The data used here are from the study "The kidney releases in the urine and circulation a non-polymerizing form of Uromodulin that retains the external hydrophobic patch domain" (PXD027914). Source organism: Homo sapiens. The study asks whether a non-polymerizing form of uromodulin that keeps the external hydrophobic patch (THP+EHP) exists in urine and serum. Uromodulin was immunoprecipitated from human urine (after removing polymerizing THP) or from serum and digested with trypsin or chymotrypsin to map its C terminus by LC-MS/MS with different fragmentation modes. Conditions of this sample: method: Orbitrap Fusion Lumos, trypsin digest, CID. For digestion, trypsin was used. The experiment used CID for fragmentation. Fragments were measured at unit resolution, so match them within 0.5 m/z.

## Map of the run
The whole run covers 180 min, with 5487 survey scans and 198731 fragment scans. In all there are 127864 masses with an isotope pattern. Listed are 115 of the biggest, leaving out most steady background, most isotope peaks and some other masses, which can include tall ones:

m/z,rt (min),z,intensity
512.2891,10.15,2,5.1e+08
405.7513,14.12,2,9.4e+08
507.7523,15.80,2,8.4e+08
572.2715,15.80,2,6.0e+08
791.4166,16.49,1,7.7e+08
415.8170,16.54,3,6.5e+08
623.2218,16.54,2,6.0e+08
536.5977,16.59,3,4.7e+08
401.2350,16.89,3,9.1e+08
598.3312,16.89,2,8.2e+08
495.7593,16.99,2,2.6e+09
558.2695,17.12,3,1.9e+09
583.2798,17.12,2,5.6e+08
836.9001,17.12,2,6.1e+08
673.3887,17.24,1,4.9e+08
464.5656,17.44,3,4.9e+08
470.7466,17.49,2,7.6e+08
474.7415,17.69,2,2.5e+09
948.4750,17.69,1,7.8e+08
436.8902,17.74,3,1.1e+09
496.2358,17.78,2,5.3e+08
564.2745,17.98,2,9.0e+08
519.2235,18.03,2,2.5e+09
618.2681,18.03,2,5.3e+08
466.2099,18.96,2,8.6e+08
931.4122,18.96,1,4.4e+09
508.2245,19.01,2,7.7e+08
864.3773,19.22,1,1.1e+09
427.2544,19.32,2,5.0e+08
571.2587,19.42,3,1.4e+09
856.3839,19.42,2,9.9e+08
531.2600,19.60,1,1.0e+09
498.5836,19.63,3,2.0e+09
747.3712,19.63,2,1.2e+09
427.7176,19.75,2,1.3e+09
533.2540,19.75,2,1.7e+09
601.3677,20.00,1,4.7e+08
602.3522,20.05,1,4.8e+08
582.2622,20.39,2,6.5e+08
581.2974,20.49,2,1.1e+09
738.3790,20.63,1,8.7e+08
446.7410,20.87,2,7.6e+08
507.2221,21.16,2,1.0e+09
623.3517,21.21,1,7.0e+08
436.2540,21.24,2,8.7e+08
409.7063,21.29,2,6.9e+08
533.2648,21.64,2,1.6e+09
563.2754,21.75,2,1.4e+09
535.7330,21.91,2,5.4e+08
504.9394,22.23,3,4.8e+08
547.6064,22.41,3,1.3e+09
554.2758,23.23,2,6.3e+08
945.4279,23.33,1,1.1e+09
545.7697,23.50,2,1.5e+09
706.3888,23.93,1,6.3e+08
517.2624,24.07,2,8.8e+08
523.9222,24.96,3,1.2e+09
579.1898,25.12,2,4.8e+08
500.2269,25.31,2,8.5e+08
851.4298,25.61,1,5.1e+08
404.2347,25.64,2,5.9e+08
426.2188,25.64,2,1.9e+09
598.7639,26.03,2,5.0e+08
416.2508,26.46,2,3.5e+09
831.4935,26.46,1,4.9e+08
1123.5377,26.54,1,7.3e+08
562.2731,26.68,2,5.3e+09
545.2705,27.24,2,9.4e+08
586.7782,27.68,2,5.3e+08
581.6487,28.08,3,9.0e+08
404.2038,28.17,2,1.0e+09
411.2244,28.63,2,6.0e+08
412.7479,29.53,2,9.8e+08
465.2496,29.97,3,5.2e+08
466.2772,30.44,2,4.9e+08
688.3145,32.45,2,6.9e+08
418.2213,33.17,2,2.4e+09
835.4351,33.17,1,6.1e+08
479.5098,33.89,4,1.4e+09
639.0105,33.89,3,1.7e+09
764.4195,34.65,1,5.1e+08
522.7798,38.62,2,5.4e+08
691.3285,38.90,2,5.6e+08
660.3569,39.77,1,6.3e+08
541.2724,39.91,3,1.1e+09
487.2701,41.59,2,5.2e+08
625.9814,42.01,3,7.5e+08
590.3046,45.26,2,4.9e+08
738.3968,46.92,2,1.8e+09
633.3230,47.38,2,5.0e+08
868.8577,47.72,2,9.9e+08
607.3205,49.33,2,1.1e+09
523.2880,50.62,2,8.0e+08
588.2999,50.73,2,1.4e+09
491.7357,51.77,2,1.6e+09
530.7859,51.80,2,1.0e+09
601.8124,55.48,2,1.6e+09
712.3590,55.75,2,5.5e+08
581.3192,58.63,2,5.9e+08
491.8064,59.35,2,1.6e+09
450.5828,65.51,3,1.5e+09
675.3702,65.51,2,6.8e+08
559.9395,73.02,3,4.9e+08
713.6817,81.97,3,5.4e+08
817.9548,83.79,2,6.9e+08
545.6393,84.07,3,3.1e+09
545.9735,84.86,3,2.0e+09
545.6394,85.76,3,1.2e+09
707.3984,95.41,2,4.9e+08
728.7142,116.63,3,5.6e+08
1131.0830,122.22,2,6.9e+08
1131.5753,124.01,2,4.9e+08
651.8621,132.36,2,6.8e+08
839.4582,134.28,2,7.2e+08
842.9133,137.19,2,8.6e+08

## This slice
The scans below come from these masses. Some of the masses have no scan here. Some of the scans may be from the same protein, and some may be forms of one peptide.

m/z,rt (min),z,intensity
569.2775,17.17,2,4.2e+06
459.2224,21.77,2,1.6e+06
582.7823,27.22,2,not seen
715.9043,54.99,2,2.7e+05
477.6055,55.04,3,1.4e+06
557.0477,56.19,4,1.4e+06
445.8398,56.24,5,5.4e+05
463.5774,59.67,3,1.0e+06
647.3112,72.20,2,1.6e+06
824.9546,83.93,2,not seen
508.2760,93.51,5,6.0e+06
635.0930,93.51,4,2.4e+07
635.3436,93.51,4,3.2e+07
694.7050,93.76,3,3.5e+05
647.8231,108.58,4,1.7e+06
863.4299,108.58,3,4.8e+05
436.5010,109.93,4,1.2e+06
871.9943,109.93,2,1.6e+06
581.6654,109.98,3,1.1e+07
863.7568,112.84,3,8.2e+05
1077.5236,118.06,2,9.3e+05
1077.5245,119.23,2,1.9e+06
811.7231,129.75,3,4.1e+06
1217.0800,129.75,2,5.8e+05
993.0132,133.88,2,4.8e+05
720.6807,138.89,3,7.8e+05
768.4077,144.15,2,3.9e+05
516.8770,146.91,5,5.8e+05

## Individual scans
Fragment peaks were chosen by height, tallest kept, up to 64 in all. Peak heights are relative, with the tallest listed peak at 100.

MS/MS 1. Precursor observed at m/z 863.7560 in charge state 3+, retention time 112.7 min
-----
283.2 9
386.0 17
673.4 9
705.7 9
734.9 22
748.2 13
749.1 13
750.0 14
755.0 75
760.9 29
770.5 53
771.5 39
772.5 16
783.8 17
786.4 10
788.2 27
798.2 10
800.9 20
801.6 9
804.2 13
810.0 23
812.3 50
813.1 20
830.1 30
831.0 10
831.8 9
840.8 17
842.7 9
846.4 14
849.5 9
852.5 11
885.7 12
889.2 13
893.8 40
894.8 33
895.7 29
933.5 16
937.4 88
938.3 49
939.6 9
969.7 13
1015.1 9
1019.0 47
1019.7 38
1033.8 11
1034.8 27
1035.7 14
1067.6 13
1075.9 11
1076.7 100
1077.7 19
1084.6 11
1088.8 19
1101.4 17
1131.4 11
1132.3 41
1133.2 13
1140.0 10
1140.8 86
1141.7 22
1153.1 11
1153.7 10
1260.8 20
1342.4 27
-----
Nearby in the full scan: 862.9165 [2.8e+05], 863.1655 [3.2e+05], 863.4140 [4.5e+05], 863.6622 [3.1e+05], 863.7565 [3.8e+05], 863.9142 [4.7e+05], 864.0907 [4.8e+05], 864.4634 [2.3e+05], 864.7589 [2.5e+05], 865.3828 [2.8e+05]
Potential peptides:
- YFQNYSYGGVIQ[Deamidated]DDHIPFLRR (70%)
- YFQN[Deamidated]YSYGGVIQDDHIPFLRR (10%)
Positional isomers that this scan does not fully resolve.
Source protein: Glutaminyl-peptide cyclotransferase (QPCT, Q16769), if the peptide is right
Explained peaks, taking the likeliest candidate:
a2	283.2
y13^2	783.8
b6-NH3	786.4
y14^2	812.3
y15^2	893.8
y16^2	937.4
y17^2	1019.0
y18^2	1075.9
y19^2	1140.0

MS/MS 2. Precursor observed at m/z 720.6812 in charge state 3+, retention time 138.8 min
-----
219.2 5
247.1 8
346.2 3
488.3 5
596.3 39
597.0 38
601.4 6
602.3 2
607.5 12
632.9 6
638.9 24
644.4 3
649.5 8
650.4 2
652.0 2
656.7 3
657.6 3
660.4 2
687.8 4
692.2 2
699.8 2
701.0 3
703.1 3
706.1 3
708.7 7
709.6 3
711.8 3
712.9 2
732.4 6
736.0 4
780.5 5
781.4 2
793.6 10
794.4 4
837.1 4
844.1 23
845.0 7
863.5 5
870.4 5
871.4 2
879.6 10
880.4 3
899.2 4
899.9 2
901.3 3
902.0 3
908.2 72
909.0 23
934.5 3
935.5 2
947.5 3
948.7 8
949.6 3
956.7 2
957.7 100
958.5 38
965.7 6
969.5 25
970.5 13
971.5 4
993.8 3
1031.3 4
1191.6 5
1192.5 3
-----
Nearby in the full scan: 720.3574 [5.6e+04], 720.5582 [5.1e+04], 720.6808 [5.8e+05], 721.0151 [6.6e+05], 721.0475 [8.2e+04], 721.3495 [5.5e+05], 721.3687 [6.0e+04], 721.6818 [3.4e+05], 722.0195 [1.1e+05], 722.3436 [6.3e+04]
Potential peptides: no reliable match

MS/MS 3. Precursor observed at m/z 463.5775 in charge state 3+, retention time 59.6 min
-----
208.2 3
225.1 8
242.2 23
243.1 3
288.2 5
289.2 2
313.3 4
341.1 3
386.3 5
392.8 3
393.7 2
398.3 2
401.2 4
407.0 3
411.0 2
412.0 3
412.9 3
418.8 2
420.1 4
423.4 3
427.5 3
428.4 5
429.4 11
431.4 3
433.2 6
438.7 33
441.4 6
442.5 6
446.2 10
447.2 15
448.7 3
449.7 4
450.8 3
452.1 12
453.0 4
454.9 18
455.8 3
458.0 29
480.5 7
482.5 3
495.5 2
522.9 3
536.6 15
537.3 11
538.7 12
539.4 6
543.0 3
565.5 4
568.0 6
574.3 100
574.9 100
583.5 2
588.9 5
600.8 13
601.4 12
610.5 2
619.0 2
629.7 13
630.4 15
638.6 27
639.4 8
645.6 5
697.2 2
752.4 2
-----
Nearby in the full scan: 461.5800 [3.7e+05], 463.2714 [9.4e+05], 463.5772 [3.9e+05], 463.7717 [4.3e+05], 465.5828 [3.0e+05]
Potential peptides:
- LQAIEHELHELG (99%)
Source protein: Glutaminyl-peptide cyclotransferase (QPCT, Q16769)
Explained peaks:
b11^3	438.7
y4	454.9
y4 M+1	455.8
b9^2	536.6
y9^2	538.7
y5	568.0
y10^2	574.3
b10^2	600.8
y11^2	638.6
y6	697.2

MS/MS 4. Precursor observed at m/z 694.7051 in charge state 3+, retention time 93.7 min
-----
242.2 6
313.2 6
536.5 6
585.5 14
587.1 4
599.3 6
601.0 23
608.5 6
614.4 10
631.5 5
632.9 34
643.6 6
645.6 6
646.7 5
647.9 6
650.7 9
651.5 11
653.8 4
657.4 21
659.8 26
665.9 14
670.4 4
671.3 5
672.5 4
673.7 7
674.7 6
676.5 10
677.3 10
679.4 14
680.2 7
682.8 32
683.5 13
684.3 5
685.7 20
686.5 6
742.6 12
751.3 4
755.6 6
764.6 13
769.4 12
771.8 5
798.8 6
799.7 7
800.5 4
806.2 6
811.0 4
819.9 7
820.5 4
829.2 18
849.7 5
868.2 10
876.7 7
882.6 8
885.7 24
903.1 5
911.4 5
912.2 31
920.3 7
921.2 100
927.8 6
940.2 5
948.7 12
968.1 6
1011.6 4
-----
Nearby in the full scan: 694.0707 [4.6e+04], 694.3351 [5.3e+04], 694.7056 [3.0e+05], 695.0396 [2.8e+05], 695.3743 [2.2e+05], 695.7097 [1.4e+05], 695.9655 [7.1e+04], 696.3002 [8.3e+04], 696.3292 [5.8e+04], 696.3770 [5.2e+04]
Compared with scan 3, the neutral mass is about 693.38 Da heavier. Recurring here: scan 3's b9^2 and b10^2. Moved by the same mass, divided by the ion's charge: scan 3's y9^2 to 885.7 (y15^2 here), y10^2 to 921.2 (y16^2 here).
Potential peptides:
- LQAIEHELHELGLLKDHS (99%)
Source protein: Glutaminyl-peptide cyclotransferase (QPCT, Q16769)
Explained peaks:
b2	242.2
b3	313.2
b9^2	536.5
y5	599.3
b10^2	601.0
y16^3 or b16^3	614.4
y11^2	631.5
b11^2	657.4
b17^3	659.8
b12^2	685.7
b13^2	742.6
y13^2	764.6
y7	769.4
y14^2	829.2
y8	882.6
y15^2	885.7
y16^2	921.2
y9	1011.6

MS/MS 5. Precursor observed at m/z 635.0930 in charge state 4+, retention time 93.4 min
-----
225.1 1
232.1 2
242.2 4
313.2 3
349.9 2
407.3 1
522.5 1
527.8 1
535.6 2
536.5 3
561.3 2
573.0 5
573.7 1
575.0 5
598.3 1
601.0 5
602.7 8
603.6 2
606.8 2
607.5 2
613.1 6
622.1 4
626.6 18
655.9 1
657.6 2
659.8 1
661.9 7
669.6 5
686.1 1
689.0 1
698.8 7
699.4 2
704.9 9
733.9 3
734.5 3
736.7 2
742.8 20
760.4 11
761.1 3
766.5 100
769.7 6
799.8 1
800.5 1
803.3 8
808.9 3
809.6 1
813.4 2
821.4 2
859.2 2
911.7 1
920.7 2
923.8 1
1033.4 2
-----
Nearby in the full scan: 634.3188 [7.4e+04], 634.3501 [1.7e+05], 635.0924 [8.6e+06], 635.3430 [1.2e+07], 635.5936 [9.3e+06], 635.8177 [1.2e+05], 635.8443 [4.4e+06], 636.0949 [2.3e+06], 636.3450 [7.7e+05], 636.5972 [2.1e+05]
Relative to scan 4, the neutral mass is about 455.25 Da heavier. Recurring here: that scan's b2, b3, b9^2, b10^2 and b11^2.
Potential peptides:
- LQAIEHELHELGLLKDHSLEGR (99%)
Source protein: Glutaminyl-peptide cyclotransferase (QPCT, Q16769)
Explained peaks:
b2	242.2
b3	313.2
b9^2	536.5
y5	561.3
b10^2	601.0
y11^2	613.1
b11^2	657.6
y17^3	661.9
y12^2	669.6
y18^3	704.9
b13^2 or y19^3	742.8
y20-H2O^3	760.4
y20^3	766.5
y21^3	808.9
b16^2	920.7

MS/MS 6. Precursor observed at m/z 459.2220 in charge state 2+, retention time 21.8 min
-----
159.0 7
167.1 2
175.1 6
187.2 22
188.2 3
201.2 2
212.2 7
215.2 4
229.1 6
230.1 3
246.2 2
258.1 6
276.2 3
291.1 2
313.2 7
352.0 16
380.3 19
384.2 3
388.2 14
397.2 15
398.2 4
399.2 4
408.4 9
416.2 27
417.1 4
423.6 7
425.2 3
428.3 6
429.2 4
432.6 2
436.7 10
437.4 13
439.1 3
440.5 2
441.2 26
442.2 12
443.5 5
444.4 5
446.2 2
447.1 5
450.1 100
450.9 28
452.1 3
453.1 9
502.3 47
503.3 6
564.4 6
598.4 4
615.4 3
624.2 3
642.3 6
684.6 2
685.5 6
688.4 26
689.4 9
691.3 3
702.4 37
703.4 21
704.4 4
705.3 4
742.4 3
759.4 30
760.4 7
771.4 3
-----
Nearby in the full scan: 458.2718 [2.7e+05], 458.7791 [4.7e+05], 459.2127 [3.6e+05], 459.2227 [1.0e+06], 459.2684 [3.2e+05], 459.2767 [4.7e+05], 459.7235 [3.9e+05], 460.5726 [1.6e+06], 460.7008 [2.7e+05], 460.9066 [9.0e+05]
Potential peptides:
- ASAWPEEK (99%)
Source protein: Glutaminyl-peptide cyclotransferase (QPCT, Q16769)
Explained peaks:
b3-H2O	212.2
y2	276.2
y6^2	380.3
y3-NH3 or a4	388.2
b4	416.2
b4 M+1	417.1
precursor-H2O^2	450.1
y4	502.3
y4 M+1	503.3
b6	642.3
y5	688.4
y5 M+1	689.4
y6	759.4
y6 M+1	760.4
b7	771.4

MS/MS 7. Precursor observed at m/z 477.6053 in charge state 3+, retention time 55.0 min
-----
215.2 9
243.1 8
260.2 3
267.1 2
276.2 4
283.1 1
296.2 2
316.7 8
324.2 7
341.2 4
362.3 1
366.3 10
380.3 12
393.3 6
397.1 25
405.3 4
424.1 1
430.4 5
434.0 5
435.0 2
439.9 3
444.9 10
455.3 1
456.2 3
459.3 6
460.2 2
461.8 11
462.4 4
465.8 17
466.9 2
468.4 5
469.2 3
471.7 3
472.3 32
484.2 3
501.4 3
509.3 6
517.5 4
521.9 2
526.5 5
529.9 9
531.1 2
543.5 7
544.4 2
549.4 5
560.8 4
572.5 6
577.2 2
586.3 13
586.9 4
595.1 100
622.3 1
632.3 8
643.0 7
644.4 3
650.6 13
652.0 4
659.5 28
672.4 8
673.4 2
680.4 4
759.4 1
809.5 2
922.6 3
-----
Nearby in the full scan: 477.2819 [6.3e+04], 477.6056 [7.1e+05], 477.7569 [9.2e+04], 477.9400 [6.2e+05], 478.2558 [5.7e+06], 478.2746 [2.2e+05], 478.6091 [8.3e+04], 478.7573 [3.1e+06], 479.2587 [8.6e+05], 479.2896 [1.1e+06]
Potential peptides:
- IEHELHELGLLK (99%)
Source protein: Glutaminyl-peptide cyclotransferase (QPCT, Q16769)
Explained peaks:
a2	215.2
b2	243.1
y2	260.2
b3 or b6^2	380.3
y10^3 or y7-NH3^2	397.1
y7^2	405.3
y4	430.4
b7^2	444.9
y8^2	461.8
b8^2	501.4
b4	509.3
b9^2	529.9
y5	543.5
y5 M+1	544.4
y10^2	595.1
b5	622.3
b11^2	643.0
y11-H2O^2	650.6
y11^2	659.5
y6	672.4
y6 M+1	673.4
b6	759.4
y7	809.5
y8	922.6

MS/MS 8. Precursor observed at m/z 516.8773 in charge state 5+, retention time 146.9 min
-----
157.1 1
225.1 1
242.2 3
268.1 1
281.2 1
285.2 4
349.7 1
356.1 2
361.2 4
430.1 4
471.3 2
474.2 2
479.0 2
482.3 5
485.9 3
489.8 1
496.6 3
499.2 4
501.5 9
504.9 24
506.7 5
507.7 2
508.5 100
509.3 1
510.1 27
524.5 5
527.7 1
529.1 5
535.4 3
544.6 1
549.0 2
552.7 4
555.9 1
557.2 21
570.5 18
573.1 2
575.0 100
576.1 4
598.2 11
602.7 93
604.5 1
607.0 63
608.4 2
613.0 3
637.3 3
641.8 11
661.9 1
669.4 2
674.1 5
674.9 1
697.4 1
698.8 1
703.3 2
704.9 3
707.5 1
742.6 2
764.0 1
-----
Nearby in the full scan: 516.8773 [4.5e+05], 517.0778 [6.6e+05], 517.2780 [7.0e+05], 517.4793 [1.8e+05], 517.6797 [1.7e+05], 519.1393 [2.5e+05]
Compared with scan 5, this peptide measures about 43.01 Da heavier. Recurring here: scan 5's y11^2 and y12^2. Moved by the same mass: scan 5's b2 to 285.2.
Potential peptides:
- [Carbamyl]-LQAIEHELHELGLLKDHSLEGR (75%)
Source protein: Glutaminyl-peptide cyclotransferase (QPCT, Q16769), if the peptide is right
Explained peaks:
b2	285.2
y3	361.2
b5	598.2
y11^2	613.0
y12^2	669.4

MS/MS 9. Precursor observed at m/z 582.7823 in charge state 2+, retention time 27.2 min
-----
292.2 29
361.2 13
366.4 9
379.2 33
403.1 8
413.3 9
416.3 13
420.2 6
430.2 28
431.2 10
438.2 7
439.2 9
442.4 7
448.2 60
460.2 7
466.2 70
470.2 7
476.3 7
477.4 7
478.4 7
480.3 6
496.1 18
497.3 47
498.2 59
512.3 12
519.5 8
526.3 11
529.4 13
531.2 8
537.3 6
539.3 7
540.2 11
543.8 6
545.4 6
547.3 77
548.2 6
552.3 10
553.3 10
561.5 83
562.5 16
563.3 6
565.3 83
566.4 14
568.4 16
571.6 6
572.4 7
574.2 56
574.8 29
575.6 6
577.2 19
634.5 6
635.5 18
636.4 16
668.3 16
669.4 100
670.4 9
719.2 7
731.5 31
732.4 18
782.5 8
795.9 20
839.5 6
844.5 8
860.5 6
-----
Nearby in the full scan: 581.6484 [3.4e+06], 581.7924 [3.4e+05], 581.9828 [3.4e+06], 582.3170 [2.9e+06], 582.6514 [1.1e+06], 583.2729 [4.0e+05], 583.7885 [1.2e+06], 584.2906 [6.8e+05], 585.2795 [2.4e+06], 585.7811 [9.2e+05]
Potential peptides:
- [Carbamyl]-MASTPHPPGAR (25%)
Source protein: Glutaminyl-peptide cyclotransferase (QPCT, Q16769), if the peptide is right
Explained peaks:
y7^2	366.4
b4-H2O	416.3
y5-NH3	480.3
y5	497.3
b5	531.2
precursor-H2O^2	574.2
y6	634.5
b6	668.3
y7	731.5
y7 M+1	732.4
b8-H2O	844.5

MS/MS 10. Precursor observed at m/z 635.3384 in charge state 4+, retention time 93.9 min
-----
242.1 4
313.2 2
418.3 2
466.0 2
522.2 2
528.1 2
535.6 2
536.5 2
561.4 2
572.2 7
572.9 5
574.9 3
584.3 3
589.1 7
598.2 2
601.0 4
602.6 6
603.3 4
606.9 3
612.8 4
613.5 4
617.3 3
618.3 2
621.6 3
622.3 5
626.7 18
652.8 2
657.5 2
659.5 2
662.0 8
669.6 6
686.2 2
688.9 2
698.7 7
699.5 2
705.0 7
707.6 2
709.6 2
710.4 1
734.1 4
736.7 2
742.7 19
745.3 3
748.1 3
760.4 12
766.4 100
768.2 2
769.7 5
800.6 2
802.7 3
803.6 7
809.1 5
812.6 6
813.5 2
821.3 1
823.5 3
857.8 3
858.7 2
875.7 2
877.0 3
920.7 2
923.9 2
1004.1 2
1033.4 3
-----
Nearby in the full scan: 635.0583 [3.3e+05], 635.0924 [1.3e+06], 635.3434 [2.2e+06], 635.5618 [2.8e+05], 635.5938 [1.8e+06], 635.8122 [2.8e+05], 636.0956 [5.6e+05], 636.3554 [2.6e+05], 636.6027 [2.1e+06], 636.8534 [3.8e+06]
Potential peptides: unidentified

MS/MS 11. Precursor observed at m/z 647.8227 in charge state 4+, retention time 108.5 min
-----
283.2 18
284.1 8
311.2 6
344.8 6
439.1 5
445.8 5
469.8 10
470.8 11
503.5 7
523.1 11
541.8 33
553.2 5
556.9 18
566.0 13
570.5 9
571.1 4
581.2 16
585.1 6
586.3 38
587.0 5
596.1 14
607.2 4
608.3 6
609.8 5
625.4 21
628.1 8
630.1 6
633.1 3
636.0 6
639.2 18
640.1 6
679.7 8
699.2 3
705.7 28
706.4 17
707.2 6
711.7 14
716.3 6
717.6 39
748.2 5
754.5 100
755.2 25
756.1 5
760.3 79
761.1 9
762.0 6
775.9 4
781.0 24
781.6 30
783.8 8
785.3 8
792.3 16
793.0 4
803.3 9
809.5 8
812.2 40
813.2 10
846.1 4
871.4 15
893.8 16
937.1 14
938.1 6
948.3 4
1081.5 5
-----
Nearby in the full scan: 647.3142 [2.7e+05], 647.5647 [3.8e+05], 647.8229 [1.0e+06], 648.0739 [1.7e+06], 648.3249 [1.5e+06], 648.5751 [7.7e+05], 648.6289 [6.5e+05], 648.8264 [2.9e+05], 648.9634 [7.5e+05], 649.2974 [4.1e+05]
Potential peptides:
- YFQNYSYGGVIQDDHIPFLRR (99%)
Source protein: Glutaminyl-peptide cyclotransferase (QPCT, Q16769)
Explained peaks:
a2	283.2
b2	311.2
y5^2	344.8
b3	439.1
y7^2	469.8
y11^3	470.8
y14^3	541.8
b4	553.2
b10-H2O^2	581.2
y15^3	596.1
y16^3	625.4
b5-NH3	699.2
y11^2	705.7
b5	716.3
y18^3	717.6
y19^3	760.3
b6-H2O	785.3
b6	803.3
y20^3	809.5
y14^2	812.2
y15^2	893.8
y16^2	937.1
b7-H2O	948.3

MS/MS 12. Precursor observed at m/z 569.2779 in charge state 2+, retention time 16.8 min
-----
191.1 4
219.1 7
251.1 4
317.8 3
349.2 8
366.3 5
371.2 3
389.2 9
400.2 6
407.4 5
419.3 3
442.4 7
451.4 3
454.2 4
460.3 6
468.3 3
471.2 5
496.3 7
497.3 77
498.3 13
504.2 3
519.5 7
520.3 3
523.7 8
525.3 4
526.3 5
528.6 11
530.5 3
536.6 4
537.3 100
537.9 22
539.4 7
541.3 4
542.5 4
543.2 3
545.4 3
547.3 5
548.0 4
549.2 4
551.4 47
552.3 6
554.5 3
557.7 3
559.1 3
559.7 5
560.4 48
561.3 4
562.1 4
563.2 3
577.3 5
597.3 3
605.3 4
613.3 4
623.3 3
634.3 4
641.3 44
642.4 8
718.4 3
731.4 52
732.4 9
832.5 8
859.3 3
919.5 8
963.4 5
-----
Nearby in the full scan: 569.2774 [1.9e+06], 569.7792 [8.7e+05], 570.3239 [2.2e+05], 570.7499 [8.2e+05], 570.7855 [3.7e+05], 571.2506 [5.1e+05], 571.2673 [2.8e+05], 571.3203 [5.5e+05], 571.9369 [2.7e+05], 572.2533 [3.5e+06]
Potential peptides:
- M[Oxidation]ASTPHPPGAR (99%)
Source protein: Glutaminyl-peptide cyclotransferase (QPCT, Q16769)
Explained peaks:
a2	191.1
b2	219.1
b4-H2O	389.2
y4	400.2
y5	497.3
y5 M+1	498.3
b5	504.2
precursor-H2O^2	560.4
a6	613.3
b6-H2O	623.3
y6	634.3
b6	641.3
b6 M+1	642.4
y7	731.4
y7 M+1	732.4
y8	832.5
y9	919.5
b10	963.4

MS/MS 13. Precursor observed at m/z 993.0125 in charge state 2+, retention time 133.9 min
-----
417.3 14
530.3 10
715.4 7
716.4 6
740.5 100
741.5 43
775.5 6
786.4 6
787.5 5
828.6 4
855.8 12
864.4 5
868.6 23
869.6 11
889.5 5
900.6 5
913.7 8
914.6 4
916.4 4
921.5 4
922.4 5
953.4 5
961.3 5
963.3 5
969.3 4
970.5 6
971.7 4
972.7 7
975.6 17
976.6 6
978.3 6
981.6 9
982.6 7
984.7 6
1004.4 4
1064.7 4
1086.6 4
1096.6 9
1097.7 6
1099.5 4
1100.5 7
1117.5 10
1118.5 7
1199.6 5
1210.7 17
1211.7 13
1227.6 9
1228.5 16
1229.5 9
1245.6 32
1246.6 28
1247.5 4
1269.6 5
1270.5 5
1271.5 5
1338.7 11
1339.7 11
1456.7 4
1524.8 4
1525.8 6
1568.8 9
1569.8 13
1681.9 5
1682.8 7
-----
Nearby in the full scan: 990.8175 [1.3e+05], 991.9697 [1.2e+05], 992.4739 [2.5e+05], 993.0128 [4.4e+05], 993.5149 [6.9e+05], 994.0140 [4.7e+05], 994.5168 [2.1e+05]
Potential peptides:
- ISEMWQNDLQPLLIER (99%)
Source protein: Glutaminyl-peptide cyclotransferase (QPCT, Q16769)
Explained peaks:
y3	417.3
y4	530.3
y6	740.5
y6 M+1	741.5
b6	775.5
y13^2	828.6
y7	868.6
y7 M+1	869.6
b7	889.5
y8	981.6
y8 M+1	982.6
b8	1004.4
y9	1096.6
y9 M+1	1097.7
b9-H2O	1099.5
b9-NH3	1100.5
b9	1117.5
b9 M+1	1118.5
y10	1210.7
y10 M+1	1211.7
b10-H2O	1227.6
b10-NH3	1228.5
b10-NH3 M+1	1229.5
b10	1245.6
b10 M+1	1246.6
y11	1338.7
y11 M+1	1339.7
y12	1524.8
b13	1568.8
b14	1681.9

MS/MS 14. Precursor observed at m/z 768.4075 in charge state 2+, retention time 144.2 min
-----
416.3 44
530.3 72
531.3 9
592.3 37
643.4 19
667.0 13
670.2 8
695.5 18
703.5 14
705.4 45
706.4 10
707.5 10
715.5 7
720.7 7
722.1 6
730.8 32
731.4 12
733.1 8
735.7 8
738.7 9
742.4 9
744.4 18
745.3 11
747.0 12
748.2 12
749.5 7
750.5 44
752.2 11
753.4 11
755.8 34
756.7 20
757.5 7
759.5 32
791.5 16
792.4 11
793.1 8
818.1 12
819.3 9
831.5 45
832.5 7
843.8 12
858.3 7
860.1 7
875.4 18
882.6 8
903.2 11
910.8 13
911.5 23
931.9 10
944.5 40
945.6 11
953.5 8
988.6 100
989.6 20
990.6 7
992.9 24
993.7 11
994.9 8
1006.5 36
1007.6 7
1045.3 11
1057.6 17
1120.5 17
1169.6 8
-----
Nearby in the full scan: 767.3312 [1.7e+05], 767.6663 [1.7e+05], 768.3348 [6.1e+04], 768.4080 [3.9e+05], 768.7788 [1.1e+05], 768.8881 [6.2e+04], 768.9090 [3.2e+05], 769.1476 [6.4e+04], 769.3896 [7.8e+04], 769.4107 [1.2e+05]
Potential peptides:
- [Carbamyl]-SFSNIISTLNPTAK (90%)
Source protein: Glutaminyl-peptide cyclotransferase (QPCT, Q16769)
Explained peaks:
y4	416.3
y5	530.3
y5 M+1	531.3
b5	592.3
y6	643.4
y13^2	703.5
b6	705.4
b6 M+1	706.4
y7	744.4
y7 M+1	745.3
precursor-H2O^2	759.5
y8	831.5
y8 M+1	832.5
b8-H2O	875.4
y9	944.5
y9 M+1	945.6
b9-H2O	988.6
b9-H2O M+1	989.6
b9	1006.5
b9 M+1	1007.6
y10	1057.6
b10	1120.5

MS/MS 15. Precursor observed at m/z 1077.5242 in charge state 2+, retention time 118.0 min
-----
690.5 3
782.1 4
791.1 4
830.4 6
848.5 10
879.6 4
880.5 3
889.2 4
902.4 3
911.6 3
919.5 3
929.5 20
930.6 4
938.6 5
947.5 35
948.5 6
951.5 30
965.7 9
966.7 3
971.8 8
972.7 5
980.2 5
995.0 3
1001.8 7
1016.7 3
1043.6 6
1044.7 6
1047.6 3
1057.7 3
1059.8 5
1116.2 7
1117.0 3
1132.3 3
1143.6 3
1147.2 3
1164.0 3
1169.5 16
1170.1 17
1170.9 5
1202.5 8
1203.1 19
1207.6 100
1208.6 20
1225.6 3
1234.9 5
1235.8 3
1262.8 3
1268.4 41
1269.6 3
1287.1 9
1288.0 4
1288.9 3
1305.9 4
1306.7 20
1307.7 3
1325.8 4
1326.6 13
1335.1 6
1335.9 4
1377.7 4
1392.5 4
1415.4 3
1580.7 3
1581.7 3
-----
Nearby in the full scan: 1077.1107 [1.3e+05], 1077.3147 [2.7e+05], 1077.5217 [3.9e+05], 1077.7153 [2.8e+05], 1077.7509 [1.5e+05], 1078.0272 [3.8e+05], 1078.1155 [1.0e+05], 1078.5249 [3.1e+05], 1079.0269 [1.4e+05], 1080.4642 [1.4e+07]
Potential peptides:
- VFVGATDSAVPC[Carbamidomethyl]AMM[Oxidation]LELAR (45%)
- VFVGATDSAVPC[Carbamidomethyl]AM[Oxidation]MLELAR (45%)
Positional isomers that this scan does not fully resolve.
Source protein: Glutaminyl-peptide cyclotransferase (QPCT, Q16769)
Explained peaks, taking the likeliest candidate:
b7	690.5
b9-H2O	830.4
b9	848.5
y7	879.6
y7 M+1	880.5
a10	919.5
b10-H2O	929.5
b10-H2O M+1	930.6
b10	947.5
b10 M+1	948.5
y10	1207.6
y10 M+1	1208.6
y11	1306.7
y11 M+1	1307.7
y12	1377.7

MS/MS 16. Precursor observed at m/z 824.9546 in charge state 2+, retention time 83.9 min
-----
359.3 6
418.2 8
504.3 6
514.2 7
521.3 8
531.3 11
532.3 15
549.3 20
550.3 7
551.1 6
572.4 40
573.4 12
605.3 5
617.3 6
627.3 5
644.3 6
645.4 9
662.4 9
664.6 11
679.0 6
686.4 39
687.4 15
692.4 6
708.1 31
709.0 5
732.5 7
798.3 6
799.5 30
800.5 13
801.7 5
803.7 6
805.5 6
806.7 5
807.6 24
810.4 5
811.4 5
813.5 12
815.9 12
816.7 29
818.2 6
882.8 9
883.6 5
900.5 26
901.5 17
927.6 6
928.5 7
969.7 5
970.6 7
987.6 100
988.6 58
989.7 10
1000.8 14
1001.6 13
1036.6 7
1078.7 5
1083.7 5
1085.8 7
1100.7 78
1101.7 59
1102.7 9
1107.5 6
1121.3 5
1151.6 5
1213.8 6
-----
Potential peptides:
- SFSNIISTLNPTAKR (99%)
Source protein: Glutaminyl-peptide cyclotransferase (QPCT, Q16769)
Explained peaks:
b4-H2O	418.2
a5	521.3
b5-H2O	531.3
b5-NH3	532.3
b5	549.3
b5 M+1	550.3
y5	572.4
y5 M+1	573.4
b6-H2O	644.3
b6-NH3	645.4
b6	662.4
y12^2	664.6
y6	686.4
y6 M+1	687.4
y13^2	708.1
y7	799.5
y7 M+1	800.5
precursor-H2O^2	815.9
y8-NH3	883.6
y8	900.5
y8 M+1	901.5
y9-H2O	969.7
y9-NH3	970.6
y9	987.6
y9 M+1	988.6
y10-NH3	1083.7
y10	1100.7
y10 M+1	1101.7
y11	1213.8

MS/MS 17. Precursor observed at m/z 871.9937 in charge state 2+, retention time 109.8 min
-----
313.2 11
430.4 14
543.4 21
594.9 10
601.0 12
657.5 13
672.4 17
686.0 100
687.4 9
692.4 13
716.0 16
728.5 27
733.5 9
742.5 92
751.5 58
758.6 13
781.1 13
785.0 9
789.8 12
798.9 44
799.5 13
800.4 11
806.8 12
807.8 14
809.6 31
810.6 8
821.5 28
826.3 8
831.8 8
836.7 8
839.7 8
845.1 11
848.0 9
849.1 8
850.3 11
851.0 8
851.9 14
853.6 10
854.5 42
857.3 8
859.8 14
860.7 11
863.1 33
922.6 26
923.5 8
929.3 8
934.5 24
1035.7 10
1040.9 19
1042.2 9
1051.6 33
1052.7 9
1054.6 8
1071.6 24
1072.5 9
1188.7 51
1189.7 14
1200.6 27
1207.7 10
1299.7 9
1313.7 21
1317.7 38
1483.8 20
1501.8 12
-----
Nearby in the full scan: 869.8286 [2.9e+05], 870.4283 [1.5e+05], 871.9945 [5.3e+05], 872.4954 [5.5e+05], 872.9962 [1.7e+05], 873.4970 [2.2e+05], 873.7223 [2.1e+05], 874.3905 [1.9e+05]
Against scan 7, the neutral mass is about 312.18 Da heavier. Shared peaks include that scan's y4, y5, y6, y7, y8 and y10^2. Moved by the same mass, divided by the ion's charge: that scan's b4 to 821.5 (b7 here), b5 to 934.5 (b8 here), b6 to 1071.6 (b9 here), b7^2 to 601.0 (b10^2 here), b8^2 to 657.5 (b11^2 here).
Potential peptides:
- LQAIEHELHELGLLK (99%)
Source protein: Glutaminyl-peptide cyclotransferase (QPCT, Q16769)
Explained peaks:
b3	313.2
y4	430.4
y5	543.4
y10^2	594.9
b10^2	601.0
b11^2	657.5
y6	672.4
b12^2	686.0
b6	692.4
y12^2	716.0
b13^2 or y13-H2O^2	742.5
y13^2	751.5
b14^2	798.9
y7	809.6
y7 M+1	810.6
b7	821.5
precursor-H2O^2	863.1
y8	922.6
y8 M+1	923.5
b8	934.5
y9	1051.6
y9 M+1	1052.7
b9-NH3	1054.6
b9	1071.6
b9 M+1	1072.5
y10	1188.7
y10 M+1	1189.7
b10	1200.6
y11-H2O	1299.7
b11	1313.7
y11	1317.7
b13	1483.8
y13	1501.8

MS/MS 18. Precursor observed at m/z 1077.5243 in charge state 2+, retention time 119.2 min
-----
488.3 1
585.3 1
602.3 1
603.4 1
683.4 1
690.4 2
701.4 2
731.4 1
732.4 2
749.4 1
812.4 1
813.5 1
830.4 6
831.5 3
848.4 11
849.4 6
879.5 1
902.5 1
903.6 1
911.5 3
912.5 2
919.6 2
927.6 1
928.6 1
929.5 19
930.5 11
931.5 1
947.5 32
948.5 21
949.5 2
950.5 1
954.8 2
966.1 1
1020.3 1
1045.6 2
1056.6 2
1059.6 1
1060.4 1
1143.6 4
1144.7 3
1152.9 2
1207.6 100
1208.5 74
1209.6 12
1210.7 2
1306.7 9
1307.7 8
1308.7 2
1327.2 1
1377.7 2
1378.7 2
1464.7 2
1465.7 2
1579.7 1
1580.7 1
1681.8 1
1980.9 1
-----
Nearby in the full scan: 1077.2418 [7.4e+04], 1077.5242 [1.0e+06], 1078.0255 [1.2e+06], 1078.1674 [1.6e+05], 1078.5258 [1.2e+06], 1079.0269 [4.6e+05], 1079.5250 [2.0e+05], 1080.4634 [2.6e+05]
Potential peptides:
- VFVGATDSAVPC[Carbamidomethyl]AM[Oxidation]MLELAR (80%)
- VFVGATDSAVPC[Carbamidomethyl]AMM[Oxidation]LELAR (20%)
Positional isomers that this scan does not fully resolve.
Source protein: Glutaminyl-peptide cyclotransferase (QPCT, Q16769)
Explained peaks, taking the likeliest candidate:
y4	488.3
y6	732.4
b9-H2O	830.4
b9-H2O M+1	831.5
b9	848.4
b9 M+1	849.4
y7	879.5
a10	919.6
b10-H2O	929.5
b10-H2O M+1	930.5
b10	947.5
b10 M+1	948.5
y10	1207.6
y10 M+1	1208.5
y11	1306.7
y11 M+1	1307.7
y12	1377.7
y12 M+1	1378.7

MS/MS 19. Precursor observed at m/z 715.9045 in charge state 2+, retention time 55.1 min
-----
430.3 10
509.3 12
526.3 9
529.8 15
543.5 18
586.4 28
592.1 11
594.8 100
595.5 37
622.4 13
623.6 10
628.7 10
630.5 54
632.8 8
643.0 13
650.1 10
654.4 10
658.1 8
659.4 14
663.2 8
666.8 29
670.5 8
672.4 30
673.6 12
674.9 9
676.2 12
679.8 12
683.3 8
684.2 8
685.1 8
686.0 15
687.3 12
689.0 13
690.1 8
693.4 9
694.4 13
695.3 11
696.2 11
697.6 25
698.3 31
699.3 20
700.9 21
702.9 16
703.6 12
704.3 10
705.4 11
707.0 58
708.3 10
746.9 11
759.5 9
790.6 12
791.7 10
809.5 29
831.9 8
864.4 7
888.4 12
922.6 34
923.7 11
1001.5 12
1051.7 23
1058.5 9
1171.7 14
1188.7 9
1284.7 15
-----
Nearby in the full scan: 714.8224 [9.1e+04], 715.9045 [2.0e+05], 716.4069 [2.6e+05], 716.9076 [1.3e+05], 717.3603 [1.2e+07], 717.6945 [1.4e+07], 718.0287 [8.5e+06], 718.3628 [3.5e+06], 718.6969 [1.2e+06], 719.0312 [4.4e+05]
Same neutral mass as scan 7, at another charge and at about the same time. Shared peaks include scan 7's b6, y4, y5, y6, y7, y8, y10^2 and y11^2.
Potential peptides:
- IEHELHELGLLK (99%)
Source protein: Glutaminyl-peptide cyclotransferase (QPCT, Q16769)
Explained peaks:
y4	430.3
b4	509.3
y9^2 or y5-NH3	526.3
y5	543.5
y10^2	594.8
b5	622.4
y11^2	659.4
y6	672.4
precursor-H2O^2	707.0
b6	759.5
y7	809.5
b7	888.4
y8	922.6
y8 M+1	923.7
b8	1001.5
y9	1051.7
b9	1058.5
b10	1171.7
y10	1188.7
b11	1284.7

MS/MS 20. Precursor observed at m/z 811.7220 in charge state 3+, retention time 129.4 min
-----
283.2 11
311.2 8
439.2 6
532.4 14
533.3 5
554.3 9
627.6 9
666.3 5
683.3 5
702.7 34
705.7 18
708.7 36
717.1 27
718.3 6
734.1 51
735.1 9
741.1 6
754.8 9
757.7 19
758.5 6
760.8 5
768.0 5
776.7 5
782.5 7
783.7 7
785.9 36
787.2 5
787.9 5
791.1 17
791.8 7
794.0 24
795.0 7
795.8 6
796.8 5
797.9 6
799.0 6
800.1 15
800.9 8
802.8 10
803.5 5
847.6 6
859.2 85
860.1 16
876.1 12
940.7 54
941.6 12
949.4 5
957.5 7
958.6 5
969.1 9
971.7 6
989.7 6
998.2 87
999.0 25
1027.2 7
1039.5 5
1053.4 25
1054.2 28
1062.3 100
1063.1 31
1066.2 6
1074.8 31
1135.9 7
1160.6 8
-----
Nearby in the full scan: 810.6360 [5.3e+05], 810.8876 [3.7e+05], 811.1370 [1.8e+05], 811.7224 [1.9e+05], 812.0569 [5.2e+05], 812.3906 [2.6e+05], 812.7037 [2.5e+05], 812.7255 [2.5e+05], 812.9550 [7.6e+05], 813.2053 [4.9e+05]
Against scan 11, this peptide measures about 155.12 Da lighter. The peaks in common include scan 11's b2 and b3. Shifted by that mass, divided by the ion's charge: that scan's y16^2 to 859.2 (y15^2 here), y19^3 to 708.7 (y18^3 here), y20^3 to 757.7 (y19^3 here).
Potential peptides:
- YFQN[Deamidated]YSYGGVIQDDHIPFLR (95%)
Source protein: Glutaminyl-peptide cyclotransferase (QPCT, Q16769)
Explained peaks:
a2	283.2
b2	311.2
b3	439.2
y4	532.4
y4 M+1	533.3
b4	554.3
y10^2 or y16^3	627.6
y12^2	705.7
y18^3	708.7
b5	717.1
y13^2	734.1
y19^3	757.7
y6	782.5
b6-NH3	787.2
y15^2	859.2
y16^2	940.7
b7-H2O	949.4
y17^2	998.2
y18^2	1062.3

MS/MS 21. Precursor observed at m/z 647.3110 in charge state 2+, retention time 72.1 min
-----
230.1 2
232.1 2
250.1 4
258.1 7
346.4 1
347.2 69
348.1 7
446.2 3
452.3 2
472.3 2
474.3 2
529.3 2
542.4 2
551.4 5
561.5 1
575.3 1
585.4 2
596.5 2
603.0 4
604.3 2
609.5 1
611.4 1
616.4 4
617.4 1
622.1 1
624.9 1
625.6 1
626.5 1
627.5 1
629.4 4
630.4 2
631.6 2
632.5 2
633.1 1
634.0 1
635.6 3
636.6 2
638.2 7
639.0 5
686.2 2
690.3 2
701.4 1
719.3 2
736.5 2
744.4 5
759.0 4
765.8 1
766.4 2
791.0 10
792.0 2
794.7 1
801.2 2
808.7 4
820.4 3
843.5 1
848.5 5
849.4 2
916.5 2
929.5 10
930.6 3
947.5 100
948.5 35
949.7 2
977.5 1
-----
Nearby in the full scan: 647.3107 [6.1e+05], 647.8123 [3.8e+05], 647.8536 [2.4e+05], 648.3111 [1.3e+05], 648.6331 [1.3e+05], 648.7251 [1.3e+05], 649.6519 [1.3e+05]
Potential peptides:
- VFVGATDSAVPC[Carbamidomethyl]A (99%)
Source protein: Glutaminyl-peptide cyclotransferase (QPCT, Q16769)
Explained peaks:
y2	250.1
y3	347.2
y4	446.2
b5	474.3
y6	604.3
precursor-H2O^2	638.2
y8	820.4
b9	848.5
b9 M+1	849.4
b10-H2O	929.5
b10-H2O M+1	930.6
b10	947.5

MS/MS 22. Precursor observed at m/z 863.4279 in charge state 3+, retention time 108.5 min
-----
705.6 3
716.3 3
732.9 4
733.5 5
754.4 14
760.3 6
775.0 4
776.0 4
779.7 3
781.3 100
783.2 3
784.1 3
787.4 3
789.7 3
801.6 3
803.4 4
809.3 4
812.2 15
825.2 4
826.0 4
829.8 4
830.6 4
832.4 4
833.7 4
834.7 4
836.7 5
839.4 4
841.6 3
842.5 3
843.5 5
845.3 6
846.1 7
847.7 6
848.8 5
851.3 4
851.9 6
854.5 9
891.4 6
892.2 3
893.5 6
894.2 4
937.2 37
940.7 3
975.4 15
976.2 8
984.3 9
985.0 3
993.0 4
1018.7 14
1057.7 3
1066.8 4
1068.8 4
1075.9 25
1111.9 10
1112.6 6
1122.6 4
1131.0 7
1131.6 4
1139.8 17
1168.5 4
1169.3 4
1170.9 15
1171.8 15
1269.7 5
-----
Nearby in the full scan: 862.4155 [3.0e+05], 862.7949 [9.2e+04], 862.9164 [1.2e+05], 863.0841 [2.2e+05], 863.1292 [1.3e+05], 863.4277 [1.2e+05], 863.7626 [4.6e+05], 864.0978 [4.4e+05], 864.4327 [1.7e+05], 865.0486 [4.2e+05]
Same neutral mass as scan 11, in a different charge state and at about the same time. Recurring here: that scan's b5, y14^2 and y16^2.
Potential peptides:
- YFQNYSYGGVIQDDHIPFLRR (99%)
Source protein: Glutaminyl-peptide cyclotransferase (QPCT, Q16769)
Explained peaks:
b5	716.3
y6	801.6
y14^2	812.2
y16^2	937.2
y17^2	1018.7
y18^2	1075.9
y19^2	1139.8

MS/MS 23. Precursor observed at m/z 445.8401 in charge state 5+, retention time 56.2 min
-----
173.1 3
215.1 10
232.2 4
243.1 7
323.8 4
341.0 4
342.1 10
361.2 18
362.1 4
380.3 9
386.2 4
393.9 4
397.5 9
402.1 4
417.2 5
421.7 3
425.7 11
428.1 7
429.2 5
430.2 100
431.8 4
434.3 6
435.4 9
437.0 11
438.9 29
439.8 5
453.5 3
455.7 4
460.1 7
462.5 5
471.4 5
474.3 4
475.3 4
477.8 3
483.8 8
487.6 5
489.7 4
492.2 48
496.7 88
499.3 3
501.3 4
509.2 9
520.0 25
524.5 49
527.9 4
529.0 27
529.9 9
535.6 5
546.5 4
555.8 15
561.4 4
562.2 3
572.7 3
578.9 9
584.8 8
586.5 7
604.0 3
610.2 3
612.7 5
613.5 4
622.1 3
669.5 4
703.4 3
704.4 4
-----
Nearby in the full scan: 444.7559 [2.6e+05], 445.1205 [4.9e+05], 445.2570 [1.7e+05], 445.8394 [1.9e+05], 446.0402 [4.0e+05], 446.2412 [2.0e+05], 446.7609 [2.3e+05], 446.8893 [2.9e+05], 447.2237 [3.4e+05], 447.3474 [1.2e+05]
Potential peptides:
- IEHELHELGLLKDHSLEGR (99%)
Source protein: Glutaminyl-peptide cyclotransferase (QPCT, Q16769)
Explained peaks:
a2 or y2-NH3	215.1
y2	232.2
b2	243.1
y3	361.2
b3 or b6^2	380.3
y4	474.3
b4	509.2
b14^3	555.8
y5	561.4
y10^2 or b15^3	584.8

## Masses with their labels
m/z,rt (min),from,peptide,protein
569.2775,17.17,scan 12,M[Oxidation]ASTPHPPGAR,QPCT
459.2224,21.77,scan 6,ASAWPEEK,QPCT
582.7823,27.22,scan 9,[Carbamyl]-MASTPHPPGAR (only a guess),"QPCT, if the peptide is right"
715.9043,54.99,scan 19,IEHELHELGLLK,QPCT
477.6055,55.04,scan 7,IEHELHELGLLK,QPCT
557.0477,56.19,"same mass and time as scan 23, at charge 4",IEHELHELGLLKDHSLEGR,QPCT
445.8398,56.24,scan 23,IEHELHELGLLKDHSLEGR,QPCT
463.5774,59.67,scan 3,LQAIEHELHELG,QPCT
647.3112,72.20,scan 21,VFVGATDSAVPC[Carbamidomethyl]A,QPCT
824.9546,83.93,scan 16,SFSNIISTLNPTAKR,QPCT
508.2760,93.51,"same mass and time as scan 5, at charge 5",LQAIEHELHELGLLKDHSLEGR,QPCT
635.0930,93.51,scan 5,LQAIEHELHELGLLKDHSLEGR,QPCT
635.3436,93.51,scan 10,unknown,-
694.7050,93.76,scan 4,LQAIEHELHELGLLKDHS,QPCT
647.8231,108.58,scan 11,YFQNYSYGGVIQDDHIPFLRR,QPCT
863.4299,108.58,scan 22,YFQNYSYGGVIQDDHIPFLRR,QPCT
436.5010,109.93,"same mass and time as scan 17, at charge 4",LQAIEHELHELGLLK,QPCT
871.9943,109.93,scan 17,LQAIEHELHELGLLK,QPCT
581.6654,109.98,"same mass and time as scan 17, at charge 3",LQAIEHELHELGLLK,QPCT
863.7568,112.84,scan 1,YFQNYSYGGVIQ[Deamidated]DDHIPFLRR (uncertain),"QPCT, if the peptide is right"
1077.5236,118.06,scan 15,VFVGATDSAVPC[Carbamidomethyl]AMM[Oxidation]LELAR (site uncertain),QPCT
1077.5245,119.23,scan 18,VFVGATDSAVPC[Carbamidomethyl]AM[Oxidation]MLELAR (site uncertain),QPCT
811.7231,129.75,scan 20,YFQN[Deamidated]YSYGGVIQDDHIPFLR,QPCT
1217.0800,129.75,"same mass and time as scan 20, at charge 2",YFQN[Deamidated]YSYGGVIQDDHIPFLR,QPCT
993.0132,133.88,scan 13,ISEMWQNDLQPLLIER,QPCT
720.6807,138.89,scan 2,unknown,-
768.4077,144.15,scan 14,[Carbamyl]-SFSNIISTLNPTAK,QPCT
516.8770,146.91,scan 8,[Carbamyl]-LQAIEHELHELGLLKDHSLEGR (uncertain),"QPCT, if the peptide is right"

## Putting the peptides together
- Scans 3, 4, 5, 6, 7, 11, 12, 13, 14, 15, 16, 17, 18, 19, 20, 21, 22 and 23: 15 peptides of Glutaminyl-peptide cyclotransferase (QPCT, Q16769). These scans cover residues 33-40, 62-77, 119-133, 153-172, 223-233 and 271-313 of its 361 residues. Scans 1, 8 and 9 may belong here too.